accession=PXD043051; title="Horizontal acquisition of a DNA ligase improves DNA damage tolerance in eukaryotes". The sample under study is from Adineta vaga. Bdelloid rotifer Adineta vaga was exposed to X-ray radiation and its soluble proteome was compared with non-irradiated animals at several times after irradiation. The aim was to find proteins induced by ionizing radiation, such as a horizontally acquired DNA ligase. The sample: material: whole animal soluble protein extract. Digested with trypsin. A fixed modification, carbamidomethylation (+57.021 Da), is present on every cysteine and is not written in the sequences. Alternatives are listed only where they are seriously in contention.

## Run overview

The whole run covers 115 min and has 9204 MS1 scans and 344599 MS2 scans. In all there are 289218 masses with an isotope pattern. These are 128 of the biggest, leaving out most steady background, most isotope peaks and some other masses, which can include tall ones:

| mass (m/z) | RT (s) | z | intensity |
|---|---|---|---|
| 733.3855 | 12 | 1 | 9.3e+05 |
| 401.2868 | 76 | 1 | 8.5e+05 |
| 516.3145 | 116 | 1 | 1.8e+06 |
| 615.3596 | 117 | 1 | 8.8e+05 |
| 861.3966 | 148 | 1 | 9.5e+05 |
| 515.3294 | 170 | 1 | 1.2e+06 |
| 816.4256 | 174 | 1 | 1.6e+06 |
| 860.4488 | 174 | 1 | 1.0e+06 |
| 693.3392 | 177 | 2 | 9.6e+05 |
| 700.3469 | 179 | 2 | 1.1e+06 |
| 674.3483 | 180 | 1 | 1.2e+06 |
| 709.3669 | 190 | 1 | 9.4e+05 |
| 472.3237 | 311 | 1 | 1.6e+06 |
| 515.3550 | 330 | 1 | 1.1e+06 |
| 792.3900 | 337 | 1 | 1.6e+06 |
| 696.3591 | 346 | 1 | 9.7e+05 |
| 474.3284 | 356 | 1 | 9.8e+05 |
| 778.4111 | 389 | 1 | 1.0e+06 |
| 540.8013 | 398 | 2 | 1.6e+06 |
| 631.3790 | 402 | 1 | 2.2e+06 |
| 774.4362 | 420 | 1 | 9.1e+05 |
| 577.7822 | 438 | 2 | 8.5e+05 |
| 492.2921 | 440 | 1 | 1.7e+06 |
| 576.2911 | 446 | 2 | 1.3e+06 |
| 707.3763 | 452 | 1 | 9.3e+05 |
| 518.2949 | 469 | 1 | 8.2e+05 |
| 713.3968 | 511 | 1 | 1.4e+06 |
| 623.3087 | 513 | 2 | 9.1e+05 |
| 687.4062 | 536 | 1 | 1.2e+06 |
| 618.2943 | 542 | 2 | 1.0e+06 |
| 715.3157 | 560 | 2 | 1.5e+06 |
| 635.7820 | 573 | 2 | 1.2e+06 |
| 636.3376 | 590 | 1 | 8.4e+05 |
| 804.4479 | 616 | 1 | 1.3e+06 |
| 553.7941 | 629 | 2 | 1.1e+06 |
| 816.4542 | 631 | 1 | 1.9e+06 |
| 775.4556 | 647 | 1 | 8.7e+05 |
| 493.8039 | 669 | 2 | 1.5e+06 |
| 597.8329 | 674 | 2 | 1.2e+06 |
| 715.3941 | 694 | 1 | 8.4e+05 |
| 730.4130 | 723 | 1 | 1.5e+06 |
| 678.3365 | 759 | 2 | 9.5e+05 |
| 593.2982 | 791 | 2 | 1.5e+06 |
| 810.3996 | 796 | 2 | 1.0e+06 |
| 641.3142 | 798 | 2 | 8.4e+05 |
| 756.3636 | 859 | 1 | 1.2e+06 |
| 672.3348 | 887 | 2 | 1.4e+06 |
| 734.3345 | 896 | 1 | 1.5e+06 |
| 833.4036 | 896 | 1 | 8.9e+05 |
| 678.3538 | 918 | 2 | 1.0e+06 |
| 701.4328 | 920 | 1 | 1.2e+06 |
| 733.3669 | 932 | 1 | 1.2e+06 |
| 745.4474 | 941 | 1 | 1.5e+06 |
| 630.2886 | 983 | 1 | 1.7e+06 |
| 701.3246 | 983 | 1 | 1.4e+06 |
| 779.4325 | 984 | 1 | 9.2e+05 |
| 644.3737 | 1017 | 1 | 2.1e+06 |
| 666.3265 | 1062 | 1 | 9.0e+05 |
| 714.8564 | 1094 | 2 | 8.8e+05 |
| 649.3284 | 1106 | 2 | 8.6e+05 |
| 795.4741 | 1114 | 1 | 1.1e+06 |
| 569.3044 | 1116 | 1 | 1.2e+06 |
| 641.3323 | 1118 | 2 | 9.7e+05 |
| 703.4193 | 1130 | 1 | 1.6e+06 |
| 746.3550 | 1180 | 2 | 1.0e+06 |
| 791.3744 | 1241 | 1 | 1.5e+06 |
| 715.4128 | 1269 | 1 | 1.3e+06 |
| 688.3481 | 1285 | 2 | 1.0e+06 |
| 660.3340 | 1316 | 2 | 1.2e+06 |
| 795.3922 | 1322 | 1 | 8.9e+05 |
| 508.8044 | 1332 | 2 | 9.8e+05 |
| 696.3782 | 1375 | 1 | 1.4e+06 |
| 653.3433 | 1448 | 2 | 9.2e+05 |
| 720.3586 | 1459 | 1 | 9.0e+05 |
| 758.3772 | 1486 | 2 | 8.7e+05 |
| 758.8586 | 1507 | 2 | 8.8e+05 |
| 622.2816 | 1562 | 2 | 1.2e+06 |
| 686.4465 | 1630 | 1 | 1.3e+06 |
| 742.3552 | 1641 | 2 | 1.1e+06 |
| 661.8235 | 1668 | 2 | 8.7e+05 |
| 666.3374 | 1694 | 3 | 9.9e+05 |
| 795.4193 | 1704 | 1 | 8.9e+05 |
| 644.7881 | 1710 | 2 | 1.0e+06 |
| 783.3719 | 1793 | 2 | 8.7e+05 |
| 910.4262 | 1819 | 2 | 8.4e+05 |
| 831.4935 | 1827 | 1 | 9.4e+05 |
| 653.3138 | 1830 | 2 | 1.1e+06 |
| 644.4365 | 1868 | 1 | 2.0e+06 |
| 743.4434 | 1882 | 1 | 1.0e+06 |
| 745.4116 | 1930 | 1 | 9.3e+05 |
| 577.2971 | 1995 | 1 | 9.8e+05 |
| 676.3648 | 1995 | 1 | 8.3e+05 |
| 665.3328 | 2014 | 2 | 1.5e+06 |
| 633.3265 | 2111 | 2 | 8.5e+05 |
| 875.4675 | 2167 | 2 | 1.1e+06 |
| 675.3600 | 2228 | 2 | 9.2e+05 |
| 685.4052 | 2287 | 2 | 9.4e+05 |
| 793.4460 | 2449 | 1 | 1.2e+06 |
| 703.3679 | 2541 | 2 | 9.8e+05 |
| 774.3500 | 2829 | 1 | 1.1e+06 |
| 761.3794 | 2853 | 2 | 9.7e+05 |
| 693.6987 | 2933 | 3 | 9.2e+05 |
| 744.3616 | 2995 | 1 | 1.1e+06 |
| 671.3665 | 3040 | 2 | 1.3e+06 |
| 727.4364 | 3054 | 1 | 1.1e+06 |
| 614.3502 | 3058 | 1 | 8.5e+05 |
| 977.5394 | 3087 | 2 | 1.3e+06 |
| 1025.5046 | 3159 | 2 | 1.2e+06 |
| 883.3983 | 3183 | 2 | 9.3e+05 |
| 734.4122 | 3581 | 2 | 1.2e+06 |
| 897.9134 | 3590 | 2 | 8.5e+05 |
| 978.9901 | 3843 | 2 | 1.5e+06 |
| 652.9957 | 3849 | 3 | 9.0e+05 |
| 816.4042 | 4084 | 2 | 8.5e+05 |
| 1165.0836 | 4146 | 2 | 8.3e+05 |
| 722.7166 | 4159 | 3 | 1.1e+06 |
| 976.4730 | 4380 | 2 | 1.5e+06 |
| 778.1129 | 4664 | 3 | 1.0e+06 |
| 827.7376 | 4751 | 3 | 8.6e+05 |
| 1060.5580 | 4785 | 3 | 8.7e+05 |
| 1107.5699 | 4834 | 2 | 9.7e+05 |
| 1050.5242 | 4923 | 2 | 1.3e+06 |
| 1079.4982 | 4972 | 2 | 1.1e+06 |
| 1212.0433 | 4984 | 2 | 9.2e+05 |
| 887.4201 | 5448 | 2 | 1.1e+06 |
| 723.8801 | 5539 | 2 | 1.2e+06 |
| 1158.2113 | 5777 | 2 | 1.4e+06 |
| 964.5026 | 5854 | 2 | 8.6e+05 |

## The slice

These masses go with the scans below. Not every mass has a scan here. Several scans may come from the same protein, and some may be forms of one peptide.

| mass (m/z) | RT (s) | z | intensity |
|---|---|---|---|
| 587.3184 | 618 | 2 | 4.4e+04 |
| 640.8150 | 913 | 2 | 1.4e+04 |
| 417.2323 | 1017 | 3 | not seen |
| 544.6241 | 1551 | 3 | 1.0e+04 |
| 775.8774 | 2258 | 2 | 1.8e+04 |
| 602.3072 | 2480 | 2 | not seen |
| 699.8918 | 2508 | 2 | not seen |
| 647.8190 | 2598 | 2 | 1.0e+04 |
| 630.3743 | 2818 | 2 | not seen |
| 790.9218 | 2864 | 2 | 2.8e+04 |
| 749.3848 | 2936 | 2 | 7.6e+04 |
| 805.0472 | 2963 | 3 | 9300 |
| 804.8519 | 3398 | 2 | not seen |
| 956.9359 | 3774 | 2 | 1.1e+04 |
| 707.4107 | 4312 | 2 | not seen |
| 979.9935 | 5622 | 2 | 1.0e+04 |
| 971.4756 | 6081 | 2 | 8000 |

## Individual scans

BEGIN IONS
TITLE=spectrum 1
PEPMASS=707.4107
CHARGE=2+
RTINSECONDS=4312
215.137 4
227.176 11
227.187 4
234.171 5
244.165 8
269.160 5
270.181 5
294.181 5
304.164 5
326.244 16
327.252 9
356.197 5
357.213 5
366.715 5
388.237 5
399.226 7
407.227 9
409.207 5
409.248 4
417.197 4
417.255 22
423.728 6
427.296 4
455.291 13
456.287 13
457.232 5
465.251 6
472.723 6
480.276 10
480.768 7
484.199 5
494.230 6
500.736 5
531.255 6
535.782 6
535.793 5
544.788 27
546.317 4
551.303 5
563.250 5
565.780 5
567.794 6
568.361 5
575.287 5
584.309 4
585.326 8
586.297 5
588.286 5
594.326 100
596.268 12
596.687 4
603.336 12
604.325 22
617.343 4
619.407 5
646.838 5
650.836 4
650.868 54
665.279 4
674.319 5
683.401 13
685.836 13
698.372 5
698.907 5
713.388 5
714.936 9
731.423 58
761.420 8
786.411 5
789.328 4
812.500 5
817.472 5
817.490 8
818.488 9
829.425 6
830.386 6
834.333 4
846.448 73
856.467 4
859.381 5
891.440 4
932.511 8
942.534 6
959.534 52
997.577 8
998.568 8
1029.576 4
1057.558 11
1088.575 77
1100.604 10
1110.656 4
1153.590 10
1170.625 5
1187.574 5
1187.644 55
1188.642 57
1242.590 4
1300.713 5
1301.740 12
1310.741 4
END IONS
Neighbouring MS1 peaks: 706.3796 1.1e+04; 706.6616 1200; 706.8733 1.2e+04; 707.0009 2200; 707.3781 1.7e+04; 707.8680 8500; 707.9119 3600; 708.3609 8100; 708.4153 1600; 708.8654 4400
Explained peaks: none
ID: unidentified

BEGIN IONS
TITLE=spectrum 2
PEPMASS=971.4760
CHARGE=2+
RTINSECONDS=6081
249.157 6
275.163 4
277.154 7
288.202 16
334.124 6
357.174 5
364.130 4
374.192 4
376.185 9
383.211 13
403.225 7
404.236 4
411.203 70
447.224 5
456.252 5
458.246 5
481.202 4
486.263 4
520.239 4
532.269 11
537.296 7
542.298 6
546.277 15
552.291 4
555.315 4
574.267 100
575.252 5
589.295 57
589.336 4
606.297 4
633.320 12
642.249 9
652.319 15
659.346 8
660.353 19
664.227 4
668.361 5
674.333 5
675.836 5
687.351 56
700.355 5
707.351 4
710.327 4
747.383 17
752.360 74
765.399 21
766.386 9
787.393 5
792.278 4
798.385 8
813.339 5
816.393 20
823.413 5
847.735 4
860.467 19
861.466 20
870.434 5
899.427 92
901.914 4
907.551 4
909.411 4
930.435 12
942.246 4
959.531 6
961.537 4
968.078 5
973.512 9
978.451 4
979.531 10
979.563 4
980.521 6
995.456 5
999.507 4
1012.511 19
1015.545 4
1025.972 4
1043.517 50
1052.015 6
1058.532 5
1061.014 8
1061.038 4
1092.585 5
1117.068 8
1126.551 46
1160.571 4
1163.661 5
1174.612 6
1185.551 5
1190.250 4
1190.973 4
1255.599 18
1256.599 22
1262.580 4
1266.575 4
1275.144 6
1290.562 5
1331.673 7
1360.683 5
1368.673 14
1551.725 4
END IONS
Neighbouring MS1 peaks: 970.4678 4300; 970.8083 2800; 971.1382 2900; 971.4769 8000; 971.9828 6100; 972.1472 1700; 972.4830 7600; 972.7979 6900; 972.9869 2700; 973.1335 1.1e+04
Explained peaks:
288.202: y2 +IR
403.225: y3 +D
532.269: y4 +E
589.295: y5 +G
752.360: y6 +Y
899.427: y7 +F
1012.511: y8 +I
1126.551: y9 +N
1255.599: y10 +E
1368.673: y11 +L
411.203: b3 +(pyro)-QWL
574.267: b4 +Y
687.351: b5 +L
816.393: b6 +E
930.435: b7 +N
1043.517: b8 +I
675.836: y11-H2O^2+
798.385: b6-H2O
383.211: a3
277.154: internal LY
357.174: internal LEN
520.239: internal YLEN
1256.599: y10 isotope
ID: (pyro)-QWLYLENIFYGEDIR (possible, 50%) / (pyro)-QWIYLENIFYGEDIR (possible, 50%)
Source protein: AAA+ ATPase domain-containing protein (EDS130_LOCUS30510, A0A815DJQ3, Adineta ricciae)
Probably mixed in: LVVGGEACMWGEFIDATNVISTTWPR, 3+, precursor 970.47. Ions: b6 555.315, y6 747.383, y7 860.467, y8 959.531, y12 1360.683

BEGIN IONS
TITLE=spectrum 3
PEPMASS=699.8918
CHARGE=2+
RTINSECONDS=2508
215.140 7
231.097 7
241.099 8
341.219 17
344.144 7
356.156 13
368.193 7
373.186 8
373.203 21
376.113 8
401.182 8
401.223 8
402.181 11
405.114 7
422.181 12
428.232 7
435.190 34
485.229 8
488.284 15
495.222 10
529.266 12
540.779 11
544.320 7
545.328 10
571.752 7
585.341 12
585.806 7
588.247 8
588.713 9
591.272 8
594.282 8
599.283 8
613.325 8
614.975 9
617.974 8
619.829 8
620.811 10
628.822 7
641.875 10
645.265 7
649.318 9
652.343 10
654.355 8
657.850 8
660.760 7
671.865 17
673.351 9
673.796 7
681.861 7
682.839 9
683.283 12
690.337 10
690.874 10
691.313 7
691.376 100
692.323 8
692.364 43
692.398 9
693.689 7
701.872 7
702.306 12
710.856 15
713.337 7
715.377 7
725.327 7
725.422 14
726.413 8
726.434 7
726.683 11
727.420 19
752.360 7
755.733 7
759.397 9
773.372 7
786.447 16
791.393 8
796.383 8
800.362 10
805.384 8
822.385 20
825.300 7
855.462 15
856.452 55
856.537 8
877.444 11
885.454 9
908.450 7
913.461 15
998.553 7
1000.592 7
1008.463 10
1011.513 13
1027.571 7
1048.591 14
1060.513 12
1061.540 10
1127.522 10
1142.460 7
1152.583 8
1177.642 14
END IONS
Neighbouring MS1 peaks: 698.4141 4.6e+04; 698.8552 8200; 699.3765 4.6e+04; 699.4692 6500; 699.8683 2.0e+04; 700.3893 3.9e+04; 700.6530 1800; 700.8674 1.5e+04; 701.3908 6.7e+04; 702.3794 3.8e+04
Explained peaks:
544.320: y5
673.351: y6 +E
786.447: y7 +I
401.182: b3 +RDE
613.325: b5 +VI
726.413: b6 +I
855.462: b7 +E
428.232: b7^2+
373.186: a3
690.874: parent-H2O^2+
691.376: parent-NH3^2+
ID: RDEVIIEQAIGR (probable, 90%)
Source protein: AAA+ ATPase domain-containing protein (EDS130_LOCUS30510, A0A815DJQ3, Adineta ricciae)

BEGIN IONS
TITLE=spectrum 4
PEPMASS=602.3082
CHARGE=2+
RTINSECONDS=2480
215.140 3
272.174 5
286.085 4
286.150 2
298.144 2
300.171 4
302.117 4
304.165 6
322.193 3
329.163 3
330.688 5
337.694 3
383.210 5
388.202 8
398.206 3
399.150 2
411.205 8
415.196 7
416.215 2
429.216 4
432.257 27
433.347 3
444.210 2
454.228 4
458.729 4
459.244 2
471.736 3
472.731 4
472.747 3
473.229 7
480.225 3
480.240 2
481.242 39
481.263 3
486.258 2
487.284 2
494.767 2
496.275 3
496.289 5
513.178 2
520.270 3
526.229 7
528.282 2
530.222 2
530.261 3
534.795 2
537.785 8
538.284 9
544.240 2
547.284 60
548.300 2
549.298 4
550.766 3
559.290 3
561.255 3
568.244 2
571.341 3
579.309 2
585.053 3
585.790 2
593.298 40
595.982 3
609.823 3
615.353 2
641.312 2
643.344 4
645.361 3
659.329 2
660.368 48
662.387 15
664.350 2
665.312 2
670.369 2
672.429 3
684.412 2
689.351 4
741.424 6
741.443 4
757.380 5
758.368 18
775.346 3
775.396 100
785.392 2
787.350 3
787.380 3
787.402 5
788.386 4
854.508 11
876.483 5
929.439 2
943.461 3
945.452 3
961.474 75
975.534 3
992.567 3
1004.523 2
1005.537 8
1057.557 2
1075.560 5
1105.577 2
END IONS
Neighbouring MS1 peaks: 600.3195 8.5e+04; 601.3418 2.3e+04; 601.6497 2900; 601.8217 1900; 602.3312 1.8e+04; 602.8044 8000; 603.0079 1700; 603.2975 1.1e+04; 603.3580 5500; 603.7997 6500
Explained peaks:
304.165: y2 +ER
432.257: y3 +K
547.284: y4 +D
660.368: y5 +I
330.688: y5^2+
775.396: y6 +D
388.202: y6^2+
961.474: y7 +W
481.242: y7^2+
537.785: y8^2+ +L
429.216: b3 +ELW
544.240: b4 +D
286.150: y2-H2O
530.261: y4-NH3
643.344: y5-NH3
757.380: y6-H2O
758.368: y6-NH3
943.461: y7-H2O
472.731: y7-NH3^2+
411.205: b3-H2O
526.229: b4-H2O
215.140: a2
593.298: parent-H2O^2+
272.174: internal LW-CO
300.171: internal LW
302.117: internal WD
415.196: internal LWD
486.258: internal IDKE
528.282: internal LWDI
530.222: internal WDID
538.284: y8^2+ isotope
ID: ELWDIDKER (confident, 99%)
Source protein: AAA+ ATPase domain-containing protein (EDS130_LOCUS30510, A0A815DJQ3, Adineta ricciae)

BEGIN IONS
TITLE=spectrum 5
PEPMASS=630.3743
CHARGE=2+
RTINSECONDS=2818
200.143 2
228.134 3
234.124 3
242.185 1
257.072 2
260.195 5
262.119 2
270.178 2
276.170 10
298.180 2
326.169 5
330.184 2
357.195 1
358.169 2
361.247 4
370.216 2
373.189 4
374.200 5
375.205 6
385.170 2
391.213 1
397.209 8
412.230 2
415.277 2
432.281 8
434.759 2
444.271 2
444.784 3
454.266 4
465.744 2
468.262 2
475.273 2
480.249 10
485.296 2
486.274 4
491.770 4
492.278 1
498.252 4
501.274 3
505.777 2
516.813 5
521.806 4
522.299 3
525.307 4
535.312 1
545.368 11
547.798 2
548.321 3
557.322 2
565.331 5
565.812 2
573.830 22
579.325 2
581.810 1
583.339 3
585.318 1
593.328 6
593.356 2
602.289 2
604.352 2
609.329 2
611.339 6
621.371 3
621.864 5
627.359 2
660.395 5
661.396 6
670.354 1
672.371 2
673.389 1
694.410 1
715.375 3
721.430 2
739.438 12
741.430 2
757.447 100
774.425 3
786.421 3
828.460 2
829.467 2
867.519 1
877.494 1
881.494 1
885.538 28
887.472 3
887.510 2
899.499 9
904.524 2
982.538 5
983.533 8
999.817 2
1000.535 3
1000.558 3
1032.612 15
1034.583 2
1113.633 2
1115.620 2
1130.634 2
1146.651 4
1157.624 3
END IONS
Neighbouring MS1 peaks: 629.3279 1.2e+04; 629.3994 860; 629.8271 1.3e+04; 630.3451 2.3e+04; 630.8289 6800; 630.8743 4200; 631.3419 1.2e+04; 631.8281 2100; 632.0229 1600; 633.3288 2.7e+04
Explained peaks:
260.195: y2 +LK
361.247: y3 +T
432.281: y4 +A
545.368: y5 +I
660.395: y6 +D
757.447: y7 +P
885.538: y8 +K
1032.612: y9 +F
516.813: y9^2+
1146.651: y10 +N
573.830: y10^2+
228.134: b2 +IN
375.205: b3 +F
715.375: b6 +KPD
828.460: b7 +I
899.499: b8 +A
1000.535: b9 +T
1113.633: b10 +L
557.322: b10^2+
242.185: y2-H2O
739.438: y7-H2O
370.216: y7-H2O^2+
867.519: y8-H2O
434.759: y8-NH3^2+
357.195: b3-H2O
358.169: b3-NH3
485.296: b4-H2O
486.274: b4-NH3
881.494: b8-H2O
982.538: b9-H2O
983.533: b9-NH3
491.770: b9-H2O^2+
548.321: b10-H2O^2+
200.143: a2
621.371: parent-H2O^2+
621.864: parent-NH3^2+
234.124: internal NF-CO
262.119: internal NF
276.170: internal FK
326.169: internal PDI
397.209: internal PDIA
454.266: internal KPDI
611.339: internal PDIATL
829.467: b7 isotope
ID: INFKPDIATLK (confident, 99%)
Source protein: AAA+ ATPase domain-containing protein (EDS130_LOCUS30510, A0A815DJQ3, Adineta ricciae)

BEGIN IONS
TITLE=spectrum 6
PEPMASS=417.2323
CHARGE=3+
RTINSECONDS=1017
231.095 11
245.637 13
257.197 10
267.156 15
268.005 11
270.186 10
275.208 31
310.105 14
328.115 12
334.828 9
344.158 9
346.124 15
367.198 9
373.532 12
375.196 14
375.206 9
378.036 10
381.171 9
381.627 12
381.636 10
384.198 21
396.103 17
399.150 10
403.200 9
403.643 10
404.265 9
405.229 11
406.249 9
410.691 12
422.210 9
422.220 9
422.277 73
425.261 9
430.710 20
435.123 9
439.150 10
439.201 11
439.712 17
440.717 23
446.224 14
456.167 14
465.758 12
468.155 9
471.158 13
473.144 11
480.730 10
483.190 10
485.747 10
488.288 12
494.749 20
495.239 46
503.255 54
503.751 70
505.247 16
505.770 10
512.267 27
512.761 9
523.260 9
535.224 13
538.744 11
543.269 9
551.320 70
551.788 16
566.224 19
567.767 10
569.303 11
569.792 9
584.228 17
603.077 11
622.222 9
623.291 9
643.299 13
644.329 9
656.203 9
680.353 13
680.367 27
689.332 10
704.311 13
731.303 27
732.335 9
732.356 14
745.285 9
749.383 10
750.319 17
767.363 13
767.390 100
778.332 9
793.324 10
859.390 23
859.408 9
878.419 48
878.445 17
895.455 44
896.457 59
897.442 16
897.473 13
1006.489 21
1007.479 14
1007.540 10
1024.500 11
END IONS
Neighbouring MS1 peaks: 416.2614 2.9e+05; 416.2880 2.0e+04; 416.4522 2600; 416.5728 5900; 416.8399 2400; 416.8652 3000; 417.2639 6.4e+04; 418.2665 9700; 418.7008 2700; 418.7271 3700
Explained peaks:
275.208: y2 +KK
422.277: y3 +F
551.320: y4 +E
680.367: y5 +E
767.390: y6 +S
384.198: y6^2+
895.455: y7 +Q
512.267: y8^2+ +Q
257.197: y2-H2O
404.265: y3-H2O
267.156: y4-H2O^2+
749.383: y6-H2O
375.196: y6-H2O^2+
878.419: y7-NH3
439.712: y7-NH3^2+
1006.489: y8-NH3
503.255: y8-H2O^2+
503.751: y8-NH3^2+
328.115: internal SEE-H2O
344.158: internal QQS
346.124: internal SEE
ID: LLQQSEEFKK (confident, 99%)
Source protein: AAA+ ATPase domain-containing protein (EDS130_LOCUS30510, A0A815DJQ3, Adineta ricciae)

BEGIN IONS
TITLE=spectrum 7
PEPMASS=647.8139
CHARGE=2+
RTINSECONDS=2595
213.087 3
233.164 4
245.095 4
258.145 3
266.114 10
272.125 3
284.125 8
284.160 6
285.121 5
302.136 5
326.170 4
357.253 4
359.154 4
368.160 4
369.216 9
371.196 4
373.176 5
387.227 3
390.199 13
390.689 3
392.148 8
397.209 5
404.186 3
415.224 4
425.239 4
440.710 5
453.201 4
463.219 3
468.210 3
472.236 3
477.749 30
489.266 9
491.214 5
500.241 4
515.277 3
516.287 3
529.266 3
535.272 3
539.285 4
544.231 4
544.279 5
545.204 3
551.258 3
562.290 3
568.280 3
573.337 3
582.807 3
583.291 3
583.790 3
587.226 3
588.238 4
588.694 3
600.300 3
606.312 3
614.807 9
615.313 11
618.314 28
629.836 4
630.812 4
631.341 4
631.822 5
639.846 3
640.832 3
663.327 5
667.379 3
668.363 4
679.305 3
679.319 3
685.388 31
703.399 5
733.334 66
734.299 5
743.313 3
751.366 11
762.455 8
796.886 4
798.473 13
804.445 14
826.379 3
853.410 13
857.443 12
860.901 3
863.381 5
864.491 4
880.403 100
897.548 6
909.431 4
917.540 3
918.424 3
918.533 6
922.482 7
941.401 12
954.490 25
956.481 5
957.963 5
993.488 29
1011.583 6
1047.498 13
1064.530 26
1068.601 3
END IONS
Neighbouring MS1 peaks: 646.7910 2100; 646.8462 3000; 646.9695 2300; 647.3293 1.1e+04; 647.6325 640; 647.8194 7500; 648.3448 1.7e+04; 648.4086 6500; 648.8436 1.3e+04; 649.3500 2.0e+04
Explained peaks:
390.199: y3 +NEK
489.266: y4 +V
618.314: y5 +E
733.334: y6 +D
880.403: y7 +F
440.710: y7^2+
993.488: y8 +L
1064.530: y9 +A
583.291: y10^2+ +T
302.136: b3 +ETA
415.224: b4 +L
562.290: b5 +F
258.145: y2-H2O
373.176: y3-NH3
472.236: y4-NH3
600.300: y5-H2O
863.381: y7-NH3
1047.498: y9-NH3
213.087: b2-H2O
284.125: b3-H2O
397.209: b4-H2O
544.279: b5-H2O
387.227: a4
392.148: internal FDE
491.214: internal FDEV
583.790: y10^2+ isotope
ID: ETALFDEVNEK (confident, 99%)
Source protein: AAA+ ATPase domain-containing protein (EDS130_LOCUS30510, A0A815DJQ3, Adineta ricciae)

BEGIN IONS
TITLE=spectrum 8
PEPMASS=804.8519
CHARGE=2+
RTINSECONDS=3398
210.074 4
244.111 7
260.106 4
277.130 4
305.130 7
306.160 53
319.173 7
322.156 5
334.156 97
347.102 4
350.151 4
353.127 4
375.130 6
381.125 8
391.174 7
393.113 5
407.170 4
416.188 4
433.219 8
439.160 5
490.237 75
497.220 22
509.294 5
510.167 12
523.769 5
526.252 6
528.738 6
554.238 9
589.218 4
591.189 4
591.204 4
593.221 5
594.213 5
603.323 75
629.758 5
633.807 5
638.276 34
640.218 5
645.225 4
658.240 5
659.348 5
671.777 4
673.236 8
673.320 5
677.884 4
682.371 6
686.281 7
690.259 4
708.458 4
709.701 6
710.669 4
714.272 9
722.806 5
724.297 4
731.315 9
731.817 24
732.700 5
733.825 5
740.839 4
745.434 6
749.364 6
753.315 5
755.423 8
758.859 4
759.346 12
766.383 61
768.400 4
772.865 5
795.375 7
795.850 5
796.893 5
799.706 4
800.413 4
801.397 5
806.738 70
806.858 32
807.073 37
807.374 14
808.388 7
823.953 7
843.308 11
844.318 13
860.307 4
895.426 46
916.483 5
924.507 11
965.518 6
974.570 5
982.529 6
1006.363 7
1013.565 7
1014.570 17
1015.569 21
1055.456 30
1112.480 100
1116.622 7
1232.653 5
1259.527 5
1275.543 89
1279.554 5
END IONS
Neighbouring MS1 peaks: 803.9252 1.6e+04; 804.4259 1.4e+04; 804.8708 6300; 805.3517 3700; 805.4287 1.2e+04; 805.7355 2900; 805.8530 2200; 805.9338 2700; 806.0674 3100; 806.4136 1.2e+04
Explained peaks:
319.173: y3 +SGR
433.219: y4 +N
490.237: y5 +G
603.323: y6 +L
766.383: y7 +Y
895.426: y8 +E
1055.456: y9 +C
1112.480: y10 +G
1275.543: y11 +Y
638.276: y11^2+
731.315: y12^2+ +W
334.156: b2 +FW
497.220: b3 +Y
554.238: b4 +G
714.272: b5 +C
843.308: b6 +E
416.188: y4-NH3
749.364: y7-NH3
629.758: y11-NH3^2+
722.806: y12-NH3^2+
306.160: a2
686.281: a5
795.850: parent-H2O^2+
322.156: internal WY-CO
347.102: internal GCE
350.151: internal WY
381.125: internal YGC
407.170: internal WYG
510.167: internal YGCE
ID: FWYGCEYLGNSGR (confident, 99%)
Source protein: AAA+ ATPase domain-containing protein (EDS130_LOCUS30510, A0A815DJQ3, Adineta ricciae)

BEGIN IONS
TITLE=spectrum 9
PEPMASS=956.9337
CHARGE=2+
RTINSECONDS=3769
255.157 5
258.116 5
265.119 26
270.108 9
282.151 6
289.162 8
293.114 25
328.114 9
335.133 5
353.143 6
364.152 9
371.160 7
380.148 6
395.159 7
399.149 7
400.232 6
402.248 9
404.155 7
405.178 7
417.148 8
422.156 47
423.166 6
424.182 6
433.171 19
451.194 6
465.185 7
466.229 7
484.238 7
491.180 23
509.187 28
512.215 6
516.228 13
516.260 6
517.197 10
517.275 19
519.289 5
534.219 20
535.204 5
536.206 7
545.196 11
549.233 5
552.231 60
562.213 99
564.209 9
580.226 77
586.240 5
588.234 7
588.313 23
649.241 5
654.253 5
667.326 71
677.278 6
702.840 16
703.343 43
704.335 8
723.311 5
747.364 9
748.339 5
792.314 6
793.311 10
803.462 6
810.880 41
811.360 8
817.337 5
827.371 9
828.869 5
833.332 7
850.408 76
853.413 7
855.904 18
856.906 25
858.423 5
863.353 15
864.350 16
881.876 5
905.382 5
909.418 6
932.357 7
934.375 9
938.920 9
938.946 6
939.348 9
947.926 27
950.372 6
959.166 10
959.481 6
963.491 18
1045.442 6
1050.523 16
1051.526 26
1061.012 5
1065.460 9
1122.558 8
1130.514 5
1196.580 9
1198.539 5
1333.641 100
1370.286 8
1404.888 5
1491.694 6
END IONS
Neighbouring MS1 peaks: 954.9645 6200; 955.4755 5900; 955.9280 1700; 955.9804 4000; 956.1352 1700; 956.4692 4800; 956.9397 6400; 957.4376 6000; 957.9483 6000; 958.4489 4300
Explained peaks:
289.162: y2 +NR
402.248: y3 +I
517.275: y4 +D
588.313: y5 +A
703.343: y6 +D
850.408: y7 +F
963.491: y8 +I
1050.523: y9 +S
1333.641: y12 +PDA
667.326: y12^2+
702.840: y13^2+ +A
1491.694: y14 +S
810.880: y15^2+ +E
293.114: b2 +YE
422.156: b3 +E
509.187: b4 +S
580.226: b5 +A
677.278: b6 +P
792.314: b7 +D
863.353: b8 +A
950.372: b9 +S
491.180: b4-H2O
562.213: b5-H2O
932.357: b9-H2O
1045.442: b10-H2O
265.119: a2
552.231: a5
947.926: parent-H2O^2+
371.160: internal SAPD
484.238: internal PDASI
864.350: b8 isotope
ID: YEESAPDASIFDADINR (confident, 99%)
Source protein: AAA+ ATPase domain-containing protein (EDS130_LOCUS30510, A0A815DJQ3, Adineta ricciae)

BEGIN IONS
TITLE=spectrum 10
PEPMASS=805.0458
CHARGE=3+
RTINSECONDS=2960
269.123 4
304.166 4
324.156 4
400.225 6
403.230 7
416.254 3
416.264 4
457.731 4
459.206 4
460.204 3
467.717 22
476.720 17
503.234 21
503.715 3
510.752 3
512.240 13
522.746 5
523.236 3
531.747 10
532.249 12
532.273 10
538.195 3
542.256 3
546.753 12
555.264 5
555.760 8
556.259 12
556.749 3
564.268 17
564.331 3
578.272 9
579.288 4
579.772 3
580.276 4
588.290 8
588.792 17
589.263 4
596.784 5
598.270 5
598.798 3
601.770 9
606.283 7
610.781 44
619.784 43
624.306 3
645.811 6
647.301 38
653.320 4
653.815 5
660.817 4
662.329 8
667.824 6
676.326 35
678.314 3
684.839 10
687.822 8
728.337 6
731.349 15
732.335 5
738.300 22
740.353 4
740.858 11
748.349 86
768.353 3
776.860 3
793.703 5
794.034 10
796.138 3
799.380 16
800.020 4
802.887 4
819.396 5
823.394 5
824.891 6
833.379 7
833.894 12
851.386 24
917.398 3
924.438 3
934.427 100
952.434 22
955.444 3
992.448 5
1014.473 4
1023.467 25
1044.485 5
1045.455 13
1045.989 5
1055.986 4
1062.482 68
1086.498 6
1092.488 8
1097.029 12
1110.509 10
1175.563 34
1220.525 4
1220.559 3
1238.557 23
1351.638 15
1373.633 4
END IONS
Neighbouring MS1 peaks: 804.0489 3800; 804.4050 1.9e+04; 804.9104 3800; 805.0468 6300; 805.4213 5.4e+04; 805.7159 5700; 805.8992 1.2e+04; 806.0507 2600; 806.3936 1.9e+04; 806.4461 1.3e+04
Explained peaks:
578.272: b6
738.300: b7 +C
851.386: b8 +I
952.434: b9 +T
476.720: b9^2+
1023.467: b10 +A
512.240: b10^2+
1110.509: b11 +S
555.760: b11^2+
1238.557: b12 +Q
619.784: b12^2+
1351.638: b13 +I
676.326: b13^2+
740.353: b14^2+ +Q
955.444: b17^2+ +WTE(me)
731.349: y6-NH3
1044.485: y8-H2O
522.746: y8-H2O^2+
523.236: y8-NH3^2+
579.288: y9-H2O^2+
934.427: b9-H2O
467.717: b9-H2O^2+
503.234: b10-H2O^2+
1092.488: b11-H2O
546.753: b11-H2O^2+
1220.559: b12-H2O
610.781: b12-H2O^2+
667.824: b13-NH3^2+
824.891: b15-NH3^2+
823.394: a8
924.438: a9
799.380: parent-NH3^3+
ID: SHPGQACITASQIQWTE(me)EVEK (possible, 45%) / SHPGQACITASQIQWTEEVE(me)K (unlikely, 20%) / SHPGQACITASQIQWTEE(me)VEK (unlikely, 20%) / something else (unlikely, 15%)
Source protein: AAA+ ATPase domain-containing protein (EDS130_LOCUS30510, A0A815DJQ3, Adineta ricciae)

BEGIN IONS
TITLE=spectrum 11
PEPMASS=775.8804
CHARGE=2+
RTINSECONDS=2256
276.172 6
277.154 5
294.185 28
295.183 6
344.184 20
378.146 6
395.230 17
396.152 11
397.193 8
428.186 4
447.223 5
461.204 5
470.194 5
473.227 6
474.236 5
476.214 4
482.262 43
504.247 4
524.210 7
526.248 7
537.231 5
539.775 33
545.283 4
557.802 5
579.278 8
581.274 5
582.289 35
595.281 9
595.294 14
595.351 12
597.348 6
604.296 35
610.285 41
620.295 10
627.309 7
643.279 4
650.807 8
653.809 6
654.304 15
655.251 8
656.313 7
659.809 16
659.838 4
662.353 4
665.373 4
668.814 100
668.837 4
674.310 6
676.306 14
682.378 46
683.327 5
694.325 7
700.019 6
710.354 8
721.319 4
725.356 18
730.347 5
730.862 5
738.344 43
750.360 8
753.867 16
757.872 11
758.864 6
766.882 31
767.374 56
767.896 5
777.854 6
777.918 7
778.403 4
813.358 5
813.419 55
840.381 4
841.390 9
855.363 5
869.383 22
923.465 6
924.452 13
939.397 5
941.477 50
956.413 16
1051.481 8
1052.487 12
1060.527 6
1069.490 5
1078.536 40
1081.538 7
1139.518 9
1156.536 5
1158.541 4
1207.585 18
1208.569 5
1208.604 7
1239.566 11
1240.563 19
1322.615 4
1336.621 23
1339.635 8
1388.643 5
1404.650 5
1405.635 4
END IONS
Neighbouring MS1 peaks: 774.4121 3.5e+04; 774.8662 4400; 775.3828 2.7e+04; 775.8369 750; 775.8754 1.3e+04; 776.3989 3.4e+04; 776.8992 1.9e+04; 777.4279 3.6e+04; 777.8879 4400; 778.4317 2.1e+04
Explained peaks:
294.185: y2 +FK
395.230: y3 +T
482.262: y4 +S
595.351: y5 +L
682.378: y6 +S
813.419: y7 +M
941.477: y8 +Q
610.285: b5
738.344: b6 +Q
869.383: b7 +M
956.413: b8 +S
1156.536: b10 +LS
1404.650: b12 +TF
276.172: y2-H2O
277.154: y2-NH3
923.465: y8-H2O
924.452: y8-NH3
721.319: b6-NH3
939.397: b8-NH3
470.194: b8-NH3^2+
1051.481: b9-H2O
526.248: b9-H2O^2+
1239.566: b11-H2O
1240.563: b11-NH3
582.289: a5
841.390: a7
766.882: parent-H2O^2+
767.374: parent-NH3^2+
ID: AIE(me)EH(ox)QMSLSTFK (probable, 90%)
Source protein: AAA+ ATPase domain-containing protein (EDS130_LOCUS30510, A0A815DJQ3, Adineta ricciae)

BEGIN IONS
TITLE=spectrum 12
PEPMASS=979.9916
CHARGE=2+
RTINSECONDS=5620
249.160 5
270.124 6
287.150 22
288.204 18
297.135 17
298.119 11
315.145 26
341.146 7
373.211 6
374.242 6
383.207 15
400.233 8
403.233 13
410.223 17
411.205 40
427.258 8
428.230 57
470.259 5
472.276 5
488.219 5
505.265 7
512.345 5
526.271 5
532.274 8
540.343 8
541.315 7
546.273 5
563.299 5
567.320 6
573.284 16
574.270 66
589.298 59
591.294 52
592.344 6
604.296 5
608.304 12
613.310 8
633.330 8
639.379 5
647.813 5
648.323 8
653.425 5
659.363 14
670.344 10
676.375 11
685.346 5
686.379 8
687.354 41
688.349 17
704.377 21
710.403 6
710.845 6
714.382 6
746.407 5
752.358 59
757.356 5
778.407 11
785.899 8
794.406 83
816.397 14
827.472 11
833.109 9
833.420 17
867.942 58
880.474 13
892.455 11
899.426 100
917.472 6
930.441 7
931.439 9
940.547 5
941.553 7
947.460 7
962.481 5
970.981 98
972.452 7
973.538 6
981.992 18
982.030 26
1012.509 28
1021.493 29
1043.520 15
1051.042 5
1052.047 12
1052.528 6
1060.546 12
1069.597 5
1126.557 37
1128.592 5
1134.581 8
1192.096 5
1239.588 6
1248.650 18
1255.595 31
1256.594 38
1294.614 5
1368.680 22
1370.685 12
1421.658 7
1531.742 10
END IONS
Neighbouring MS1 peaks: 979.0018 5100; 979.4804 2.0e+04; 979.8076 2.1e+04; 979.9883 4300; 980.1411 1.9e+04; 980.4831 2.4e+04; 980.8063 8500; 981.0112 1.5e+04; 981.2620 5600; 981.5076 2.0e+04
Explained peaks:
288.204: y2 +IR
403.233: y3 +D
532.274: y4 +E
589.298: y5 +G
752.358: y6 +Y
899.426: y7 +F
1012.509: y8 +I
1126.557: y9 +N
1255.595: y10 +E
1368.680: y11 +L
1531.742: y12 +Y
315.145: b2 +QW
428.230: b3 +L
591.294: b4 +Y
704.377: b5 +L
833.420: b6 +E
947.460: b7 +N
1060.546: b8 +I
1370.685: b10 +FY
297.135: b2-H2O
298.119: b2-NH3
410.223: b3-H2O
411.205: b3-NH3
573.284: b4-H2O
574.270: b4-NH3
687.354: b5-NH3
816.397: b6-NH3
930.441: b7-NH3
1043.520: b8-NH3
287.150: a2
400.233: a3
563.299: a4
970.981: parent-H2O^2+
470.259: internal LENI
1256.594: y10 isotope
ID: QWLYLENIFYGEDIR (possible, 50%) / QWIYLENIFYGEDIR (possible, 50%)
Source protein: AAA+ ATPase domain-containing protein (EDS130_LOCUS30510, A0A815DJQ3, Adineta ricciae)

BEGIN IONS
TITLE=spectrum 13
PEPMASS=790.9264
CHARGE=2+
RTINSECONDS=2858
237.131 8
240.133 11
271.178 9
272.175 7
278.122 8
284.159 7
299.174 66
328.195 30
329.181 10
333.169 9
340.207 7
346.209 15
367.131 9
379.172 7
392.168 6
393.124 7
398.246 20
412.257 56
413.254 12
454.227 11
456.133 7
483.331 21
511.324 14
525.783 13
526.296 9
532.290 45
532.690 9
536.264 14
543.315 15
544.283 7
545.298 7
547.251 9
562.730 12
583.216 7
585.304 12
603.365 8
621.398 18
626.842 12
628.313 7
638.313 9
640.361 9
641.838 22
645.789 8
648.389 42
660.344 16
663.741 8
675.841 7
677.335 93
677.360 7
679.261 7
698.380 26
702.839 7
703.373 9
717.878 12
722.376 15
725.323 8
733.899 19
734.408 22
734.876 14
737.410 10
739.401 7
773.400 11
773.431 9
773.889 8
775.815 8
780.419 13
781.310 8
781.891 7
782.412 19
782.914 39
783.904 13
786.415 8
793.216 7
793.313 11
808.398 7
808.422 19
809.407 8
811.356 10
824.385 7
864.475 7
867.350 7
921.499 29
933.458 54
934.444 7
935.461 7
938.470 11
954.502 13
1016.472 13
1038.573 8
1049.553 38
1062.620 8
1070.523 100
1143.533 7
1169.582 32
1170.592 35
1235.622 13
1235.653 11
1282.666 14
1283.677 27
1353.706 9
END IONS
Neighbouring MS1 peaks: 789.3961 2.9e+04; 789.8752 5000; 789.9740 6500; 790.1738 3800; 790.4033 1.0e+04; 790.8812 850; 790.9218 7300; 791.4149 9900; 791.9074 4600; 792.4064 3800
Explained peaks:
346.209: y3 +QAK
532.290: y4 +W
660.344: y5 +Q
773.431: y6 +L
933.458: y7 +C
1070.523: y8 +H
1169.582: y9 +V
585.304: y9^2+
1282.666: y10 +L
641.838: y10^2+
698.380: y11^2+ +L
733.899: y12^2+ +A
299.174: b3 +NAL
412.257: b4 +L
511.324: b5 +V
648.389: b6 +H
808.422: b7 +C
921.499: b8 +L
1049.553: b9 +Q
1235.622: b10 +W
717.878: b12^2+ +QA
328.195: y3-H2O
329.181: y3-NH3
271.178: a3
483.331: a5
780.419: a7
782.412: parent-NH3^2+
1170.592: y9 isotope
ID: NALLVHCLQWQAK (confident, 99%)
Source protein: AAA+ ATPase domain-containing protein (EDS130_LOCUS30510, A0A815DJQ3, Adineta ricciae)

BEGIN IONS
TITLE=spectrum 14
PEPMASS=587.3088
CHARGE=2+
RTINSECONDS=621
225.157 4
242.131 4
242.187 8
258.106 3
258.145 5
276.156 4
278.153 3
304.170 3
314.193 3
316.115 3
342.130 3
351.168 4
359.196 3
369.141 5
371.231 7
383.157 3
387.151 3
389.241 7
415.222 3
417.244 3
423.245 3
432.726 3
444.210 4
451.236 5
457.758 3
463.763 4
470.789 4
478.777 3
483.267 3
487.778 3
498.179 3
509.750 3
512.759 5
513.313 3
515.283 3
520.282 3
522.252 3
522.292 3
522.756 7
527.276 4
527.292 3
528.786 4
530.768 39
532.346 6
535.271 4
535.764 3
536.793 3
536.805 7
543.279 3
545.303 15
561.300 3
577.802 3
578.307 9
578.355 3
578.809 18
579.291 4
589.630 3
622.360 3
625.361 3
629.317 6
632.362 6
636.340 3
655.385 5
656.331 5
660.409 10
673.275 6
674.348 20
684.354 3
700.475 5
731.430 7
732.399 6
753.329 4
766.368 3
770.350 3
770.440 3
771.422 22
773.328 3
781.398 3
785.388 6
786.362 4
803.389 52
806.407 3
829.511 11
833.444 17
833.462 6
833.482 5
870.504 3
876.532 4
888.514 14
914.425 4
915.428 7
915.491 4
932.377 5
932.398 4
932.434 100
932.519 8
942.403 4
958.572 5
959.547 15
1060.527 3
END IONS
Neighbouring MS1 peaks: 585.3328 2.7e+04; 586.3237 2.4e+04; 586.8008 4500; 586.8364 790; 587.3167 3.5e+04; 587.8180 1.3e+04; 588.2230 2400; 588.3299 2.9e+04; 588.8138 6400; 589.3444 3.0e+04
Explained peaks:
417.244: y3 +ELR
545.303: y4 +Q
674.348: y5 +E
803.389: y6 +E
932.434: y7 +E
1060.527: y8 +K
530.768: y8^2+
242.187: b2 +LK
371.231: b3 +E
629.317: b5 +EE
527.292: y4-H2O
656.331: y5-H2O
785.388: y6-H2O
786.362: y6-NH3
914.425: y7-H2O
522.252: y8-NH3^2+
225.157: b2-NH3
578.307: parent-H2O^2+
258.145: internal KE
369.141: internal EEQ-H2O
387.151: internal EEQ
ID: LKEEEQELR (probable, 95%)
Source protein: AAA+ ATPase domain-containing protein (EDS130_LOCUS30510, A0A815DJQ3, Adineta ricciae)

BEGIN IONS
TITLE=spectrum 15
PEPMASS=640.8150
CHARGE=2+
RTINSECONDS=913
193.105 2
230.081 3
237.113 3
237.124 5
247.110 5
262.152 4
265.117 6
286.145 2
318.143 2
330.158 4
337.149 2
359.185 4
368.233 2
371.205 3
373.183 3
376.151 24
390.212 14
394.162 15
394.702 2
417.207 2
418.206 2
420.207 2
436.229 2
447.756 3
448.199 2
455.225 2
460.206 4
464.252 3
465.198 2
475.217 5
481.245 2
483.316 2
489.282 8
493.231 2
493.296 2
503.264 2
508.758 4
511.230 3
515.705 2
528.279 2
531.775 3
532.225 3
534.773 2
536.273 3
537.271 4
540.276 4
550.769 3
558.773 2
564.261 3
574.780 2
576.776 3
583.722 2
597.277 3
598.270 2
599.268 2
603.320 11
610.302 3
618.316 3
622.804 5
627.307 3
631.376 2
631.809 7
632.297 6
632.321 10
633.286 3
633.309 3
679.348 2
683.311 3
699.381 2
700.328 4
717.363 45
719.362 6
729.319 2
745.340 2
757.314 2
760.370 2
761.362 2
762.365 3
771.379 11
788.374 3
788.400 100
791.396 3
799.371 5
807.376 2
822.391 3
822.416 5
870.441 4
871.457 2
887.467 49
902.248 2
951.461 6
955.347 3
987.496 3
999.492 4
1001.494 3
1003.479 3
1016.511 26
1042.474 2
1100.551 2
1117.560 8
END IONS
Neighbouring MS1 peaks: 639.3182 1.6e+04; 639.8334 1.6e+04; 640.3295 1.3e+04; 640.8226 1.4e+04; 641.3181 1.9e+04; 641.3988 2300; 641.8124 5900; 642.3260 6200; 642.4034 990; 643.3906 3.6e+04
Explained peaks:
262.152: y2 +SR
390.212: y3 +Q
489.282: y4 +V
603.320: y5 +N
717.363: y6 +N
359.185: y6^2+
788.400: y7 +A
394.702: y7^2+
887.467: y8 +V
1016.511: y9 +E
508.758: y9^2+
1117.560: y10 +T
265.117: b2 +YT
394.162: b3 +E
493.231: b4 +V
564.261: b5 +A
373.183: y3-NH3
700.328: y6-NH3
771.379: y7-NH3
870.441: y8-NH3
999.492: y9-NH3
550.769: y10-NH3^2+
247.110: b2-H2O
376.151: b3-H2O
475.217: b4-H2O
237.124: a2
536.273: a5
631.809: parent-H2O^2+
632.297: parent-NH3^2+
ID: YTEVANNVQSR (confident, 99%)
Source protein: AAA+ ATPase domain-containing protein (EDS130_LOCUS30510, A0A815DJQ3, Adineta ricciae)

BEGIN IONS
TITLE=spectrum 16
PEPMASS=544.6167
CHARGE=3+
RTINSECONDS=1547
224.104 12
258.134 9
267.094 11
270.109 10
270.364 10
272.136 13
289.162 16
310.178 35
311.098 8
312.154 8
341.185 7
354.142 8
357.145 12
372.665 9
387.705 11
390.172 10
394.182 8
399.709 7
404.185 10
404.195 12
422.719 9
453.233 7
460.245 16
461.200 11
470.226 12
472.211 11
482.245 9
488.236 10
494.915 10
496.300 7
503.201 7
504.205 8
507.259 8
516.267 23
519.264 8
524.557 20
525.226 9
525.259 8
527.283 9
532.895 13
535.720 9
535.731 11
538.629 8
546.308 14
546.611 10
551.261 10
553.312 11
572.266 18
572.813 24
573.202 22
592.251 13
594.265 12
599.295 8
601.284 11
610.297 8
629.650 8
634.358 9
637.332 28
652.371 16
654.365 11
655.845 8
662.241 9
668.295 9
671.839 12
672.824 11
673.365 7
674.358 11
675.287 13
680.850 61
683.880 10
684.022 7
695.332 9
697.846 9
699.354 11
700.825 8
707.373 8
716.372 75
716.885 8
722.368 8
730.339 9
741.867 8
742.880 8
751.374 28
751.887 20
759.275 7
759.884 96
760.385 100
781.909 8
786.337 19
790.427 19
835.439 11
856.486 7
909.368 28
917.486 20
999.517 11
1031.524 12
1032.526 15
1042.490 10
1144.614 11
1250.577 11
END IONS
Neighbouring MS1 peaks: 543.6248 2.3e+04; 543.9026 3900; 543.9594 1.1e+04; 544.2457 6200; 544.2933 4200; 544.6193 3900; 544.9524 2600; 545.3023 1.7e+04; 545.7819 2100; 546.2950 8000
Explained peaks:
310.178: y2 +YK
652.371: y5 +VDK
917.486: y7 +QH
1031.524: y8 +N
516.267: y8^2+
1144.614: y9 +L
572.813: y9^2+
637.332: y10^2+ +E
680.850: y11^2+ +S
716.372: y12^2+ +A
759.884: y13^2+ +S
488.236: b5
634.358: y5-H2O
507.259: y8-H2O^2+
671.839: y11-H2O^2+
751.374: y13-NH3^2+
341.185: b4-H2O
470.226: b5-H2O
460.245: a5
760.385: y13^2+ isotope
1032.526: y8 isotope
ID: ISASELNQHVDKYK (confident, 99%)
Source protein: AAA+ ATPase domain-containing protein (EDS130_LOCUS30510, A0A815DJQ3, Adineta ricciae)

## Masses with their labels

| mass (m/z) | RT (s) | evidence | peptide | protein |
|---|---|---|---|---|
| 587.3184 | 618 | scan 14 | LKEEEQELR | AAA+ ATPase domain-containing protein (A0A815DJQ3) |
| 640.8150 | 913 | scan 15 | YTEVANNVQSR | AAA+ ATPase domain-containing protein (A0A815DJQ3) |
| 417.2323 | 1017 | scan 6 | LLQQSEEFKK | AAA+ ATPase domain-containing protein (A0A815DJQ3) |
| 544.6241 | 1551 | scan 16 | ISASELNQHVDKYK | AAA+ ATPase domain-containing protein (A0A815DJQ3) |
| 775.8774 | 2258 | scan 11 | AIE(me)EH(ox)QMSLSTFK | AAA+ ATPase domain-containing protein (A0A815DJQ3) |
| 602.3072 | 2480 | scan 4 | ELWDIDKER | AAA+ ATPase domain-containing protein (A0A815DJQ3) |
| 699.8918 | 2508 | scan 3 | RDEVIIEQAIGR | AAA+ ATPase domain-containing protein (A0A815DJQ3) |
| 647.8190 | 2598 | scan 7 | ETALFDEVNEK | AAA+ ATPase domain-containing protein (A0A815DJQ3) |
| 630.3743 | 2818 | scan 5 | INFKPDIATLK | AAA+ ATPase domain-containing protein (A0A815DJQ3) |
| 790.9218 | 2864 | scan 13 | NALLVHCLQWQAK | AAA+ ATPase domain-containing protein (A0A815DJQ3) |
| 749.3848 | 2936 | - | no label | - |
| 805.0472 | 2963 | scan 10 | SHPGQACITASQIQWTE(me)EVEK (site uncertain) | AAA+ ATPase domain-containing protein (A0A815DJQ3) |
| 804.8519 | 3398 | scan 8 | FWYGCEYLGNSGR | AAA+ ATPase domain-containing protein (A0A815DJQ3) |
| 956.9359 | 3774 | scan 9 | YEESAPDASIFDADINR | AAA+ ATPase domain-containing protein (A0A815DJQ3) |
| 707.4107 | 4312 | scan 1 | no label | - |
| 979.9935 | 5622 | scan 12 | QWLYLENIFYGEDIR (I or L uncertain) | AAA+ ATPase domain-containing protein (A0A815DJQ3) |
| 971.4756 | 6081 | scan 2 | (pyro)-QWLYLENIFYGEDIR (I or L uncertain) | AAA+ ATPase domain-containing protein (A0A815DJQ3) |

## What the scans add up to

- Scans 2, 3, 4, 5, 6, 7, 8, 9, 10, 11, 12, 13, 14, 15 and 16: 14 peptides of AAA+ ATPase domain-containing protein (EDS130_LOCUS30510, A0A815DJQ3, Adineta ricciae). These scans cover residues 1048-1061, 1198-1208, 1278-1286, 1291-1318, 1336-1348, 1463-1472, 1510-1518, 1716-1728, 1763-1777, 1783-1793, 1958-1978 and 2057-2081 of its 4776 residues.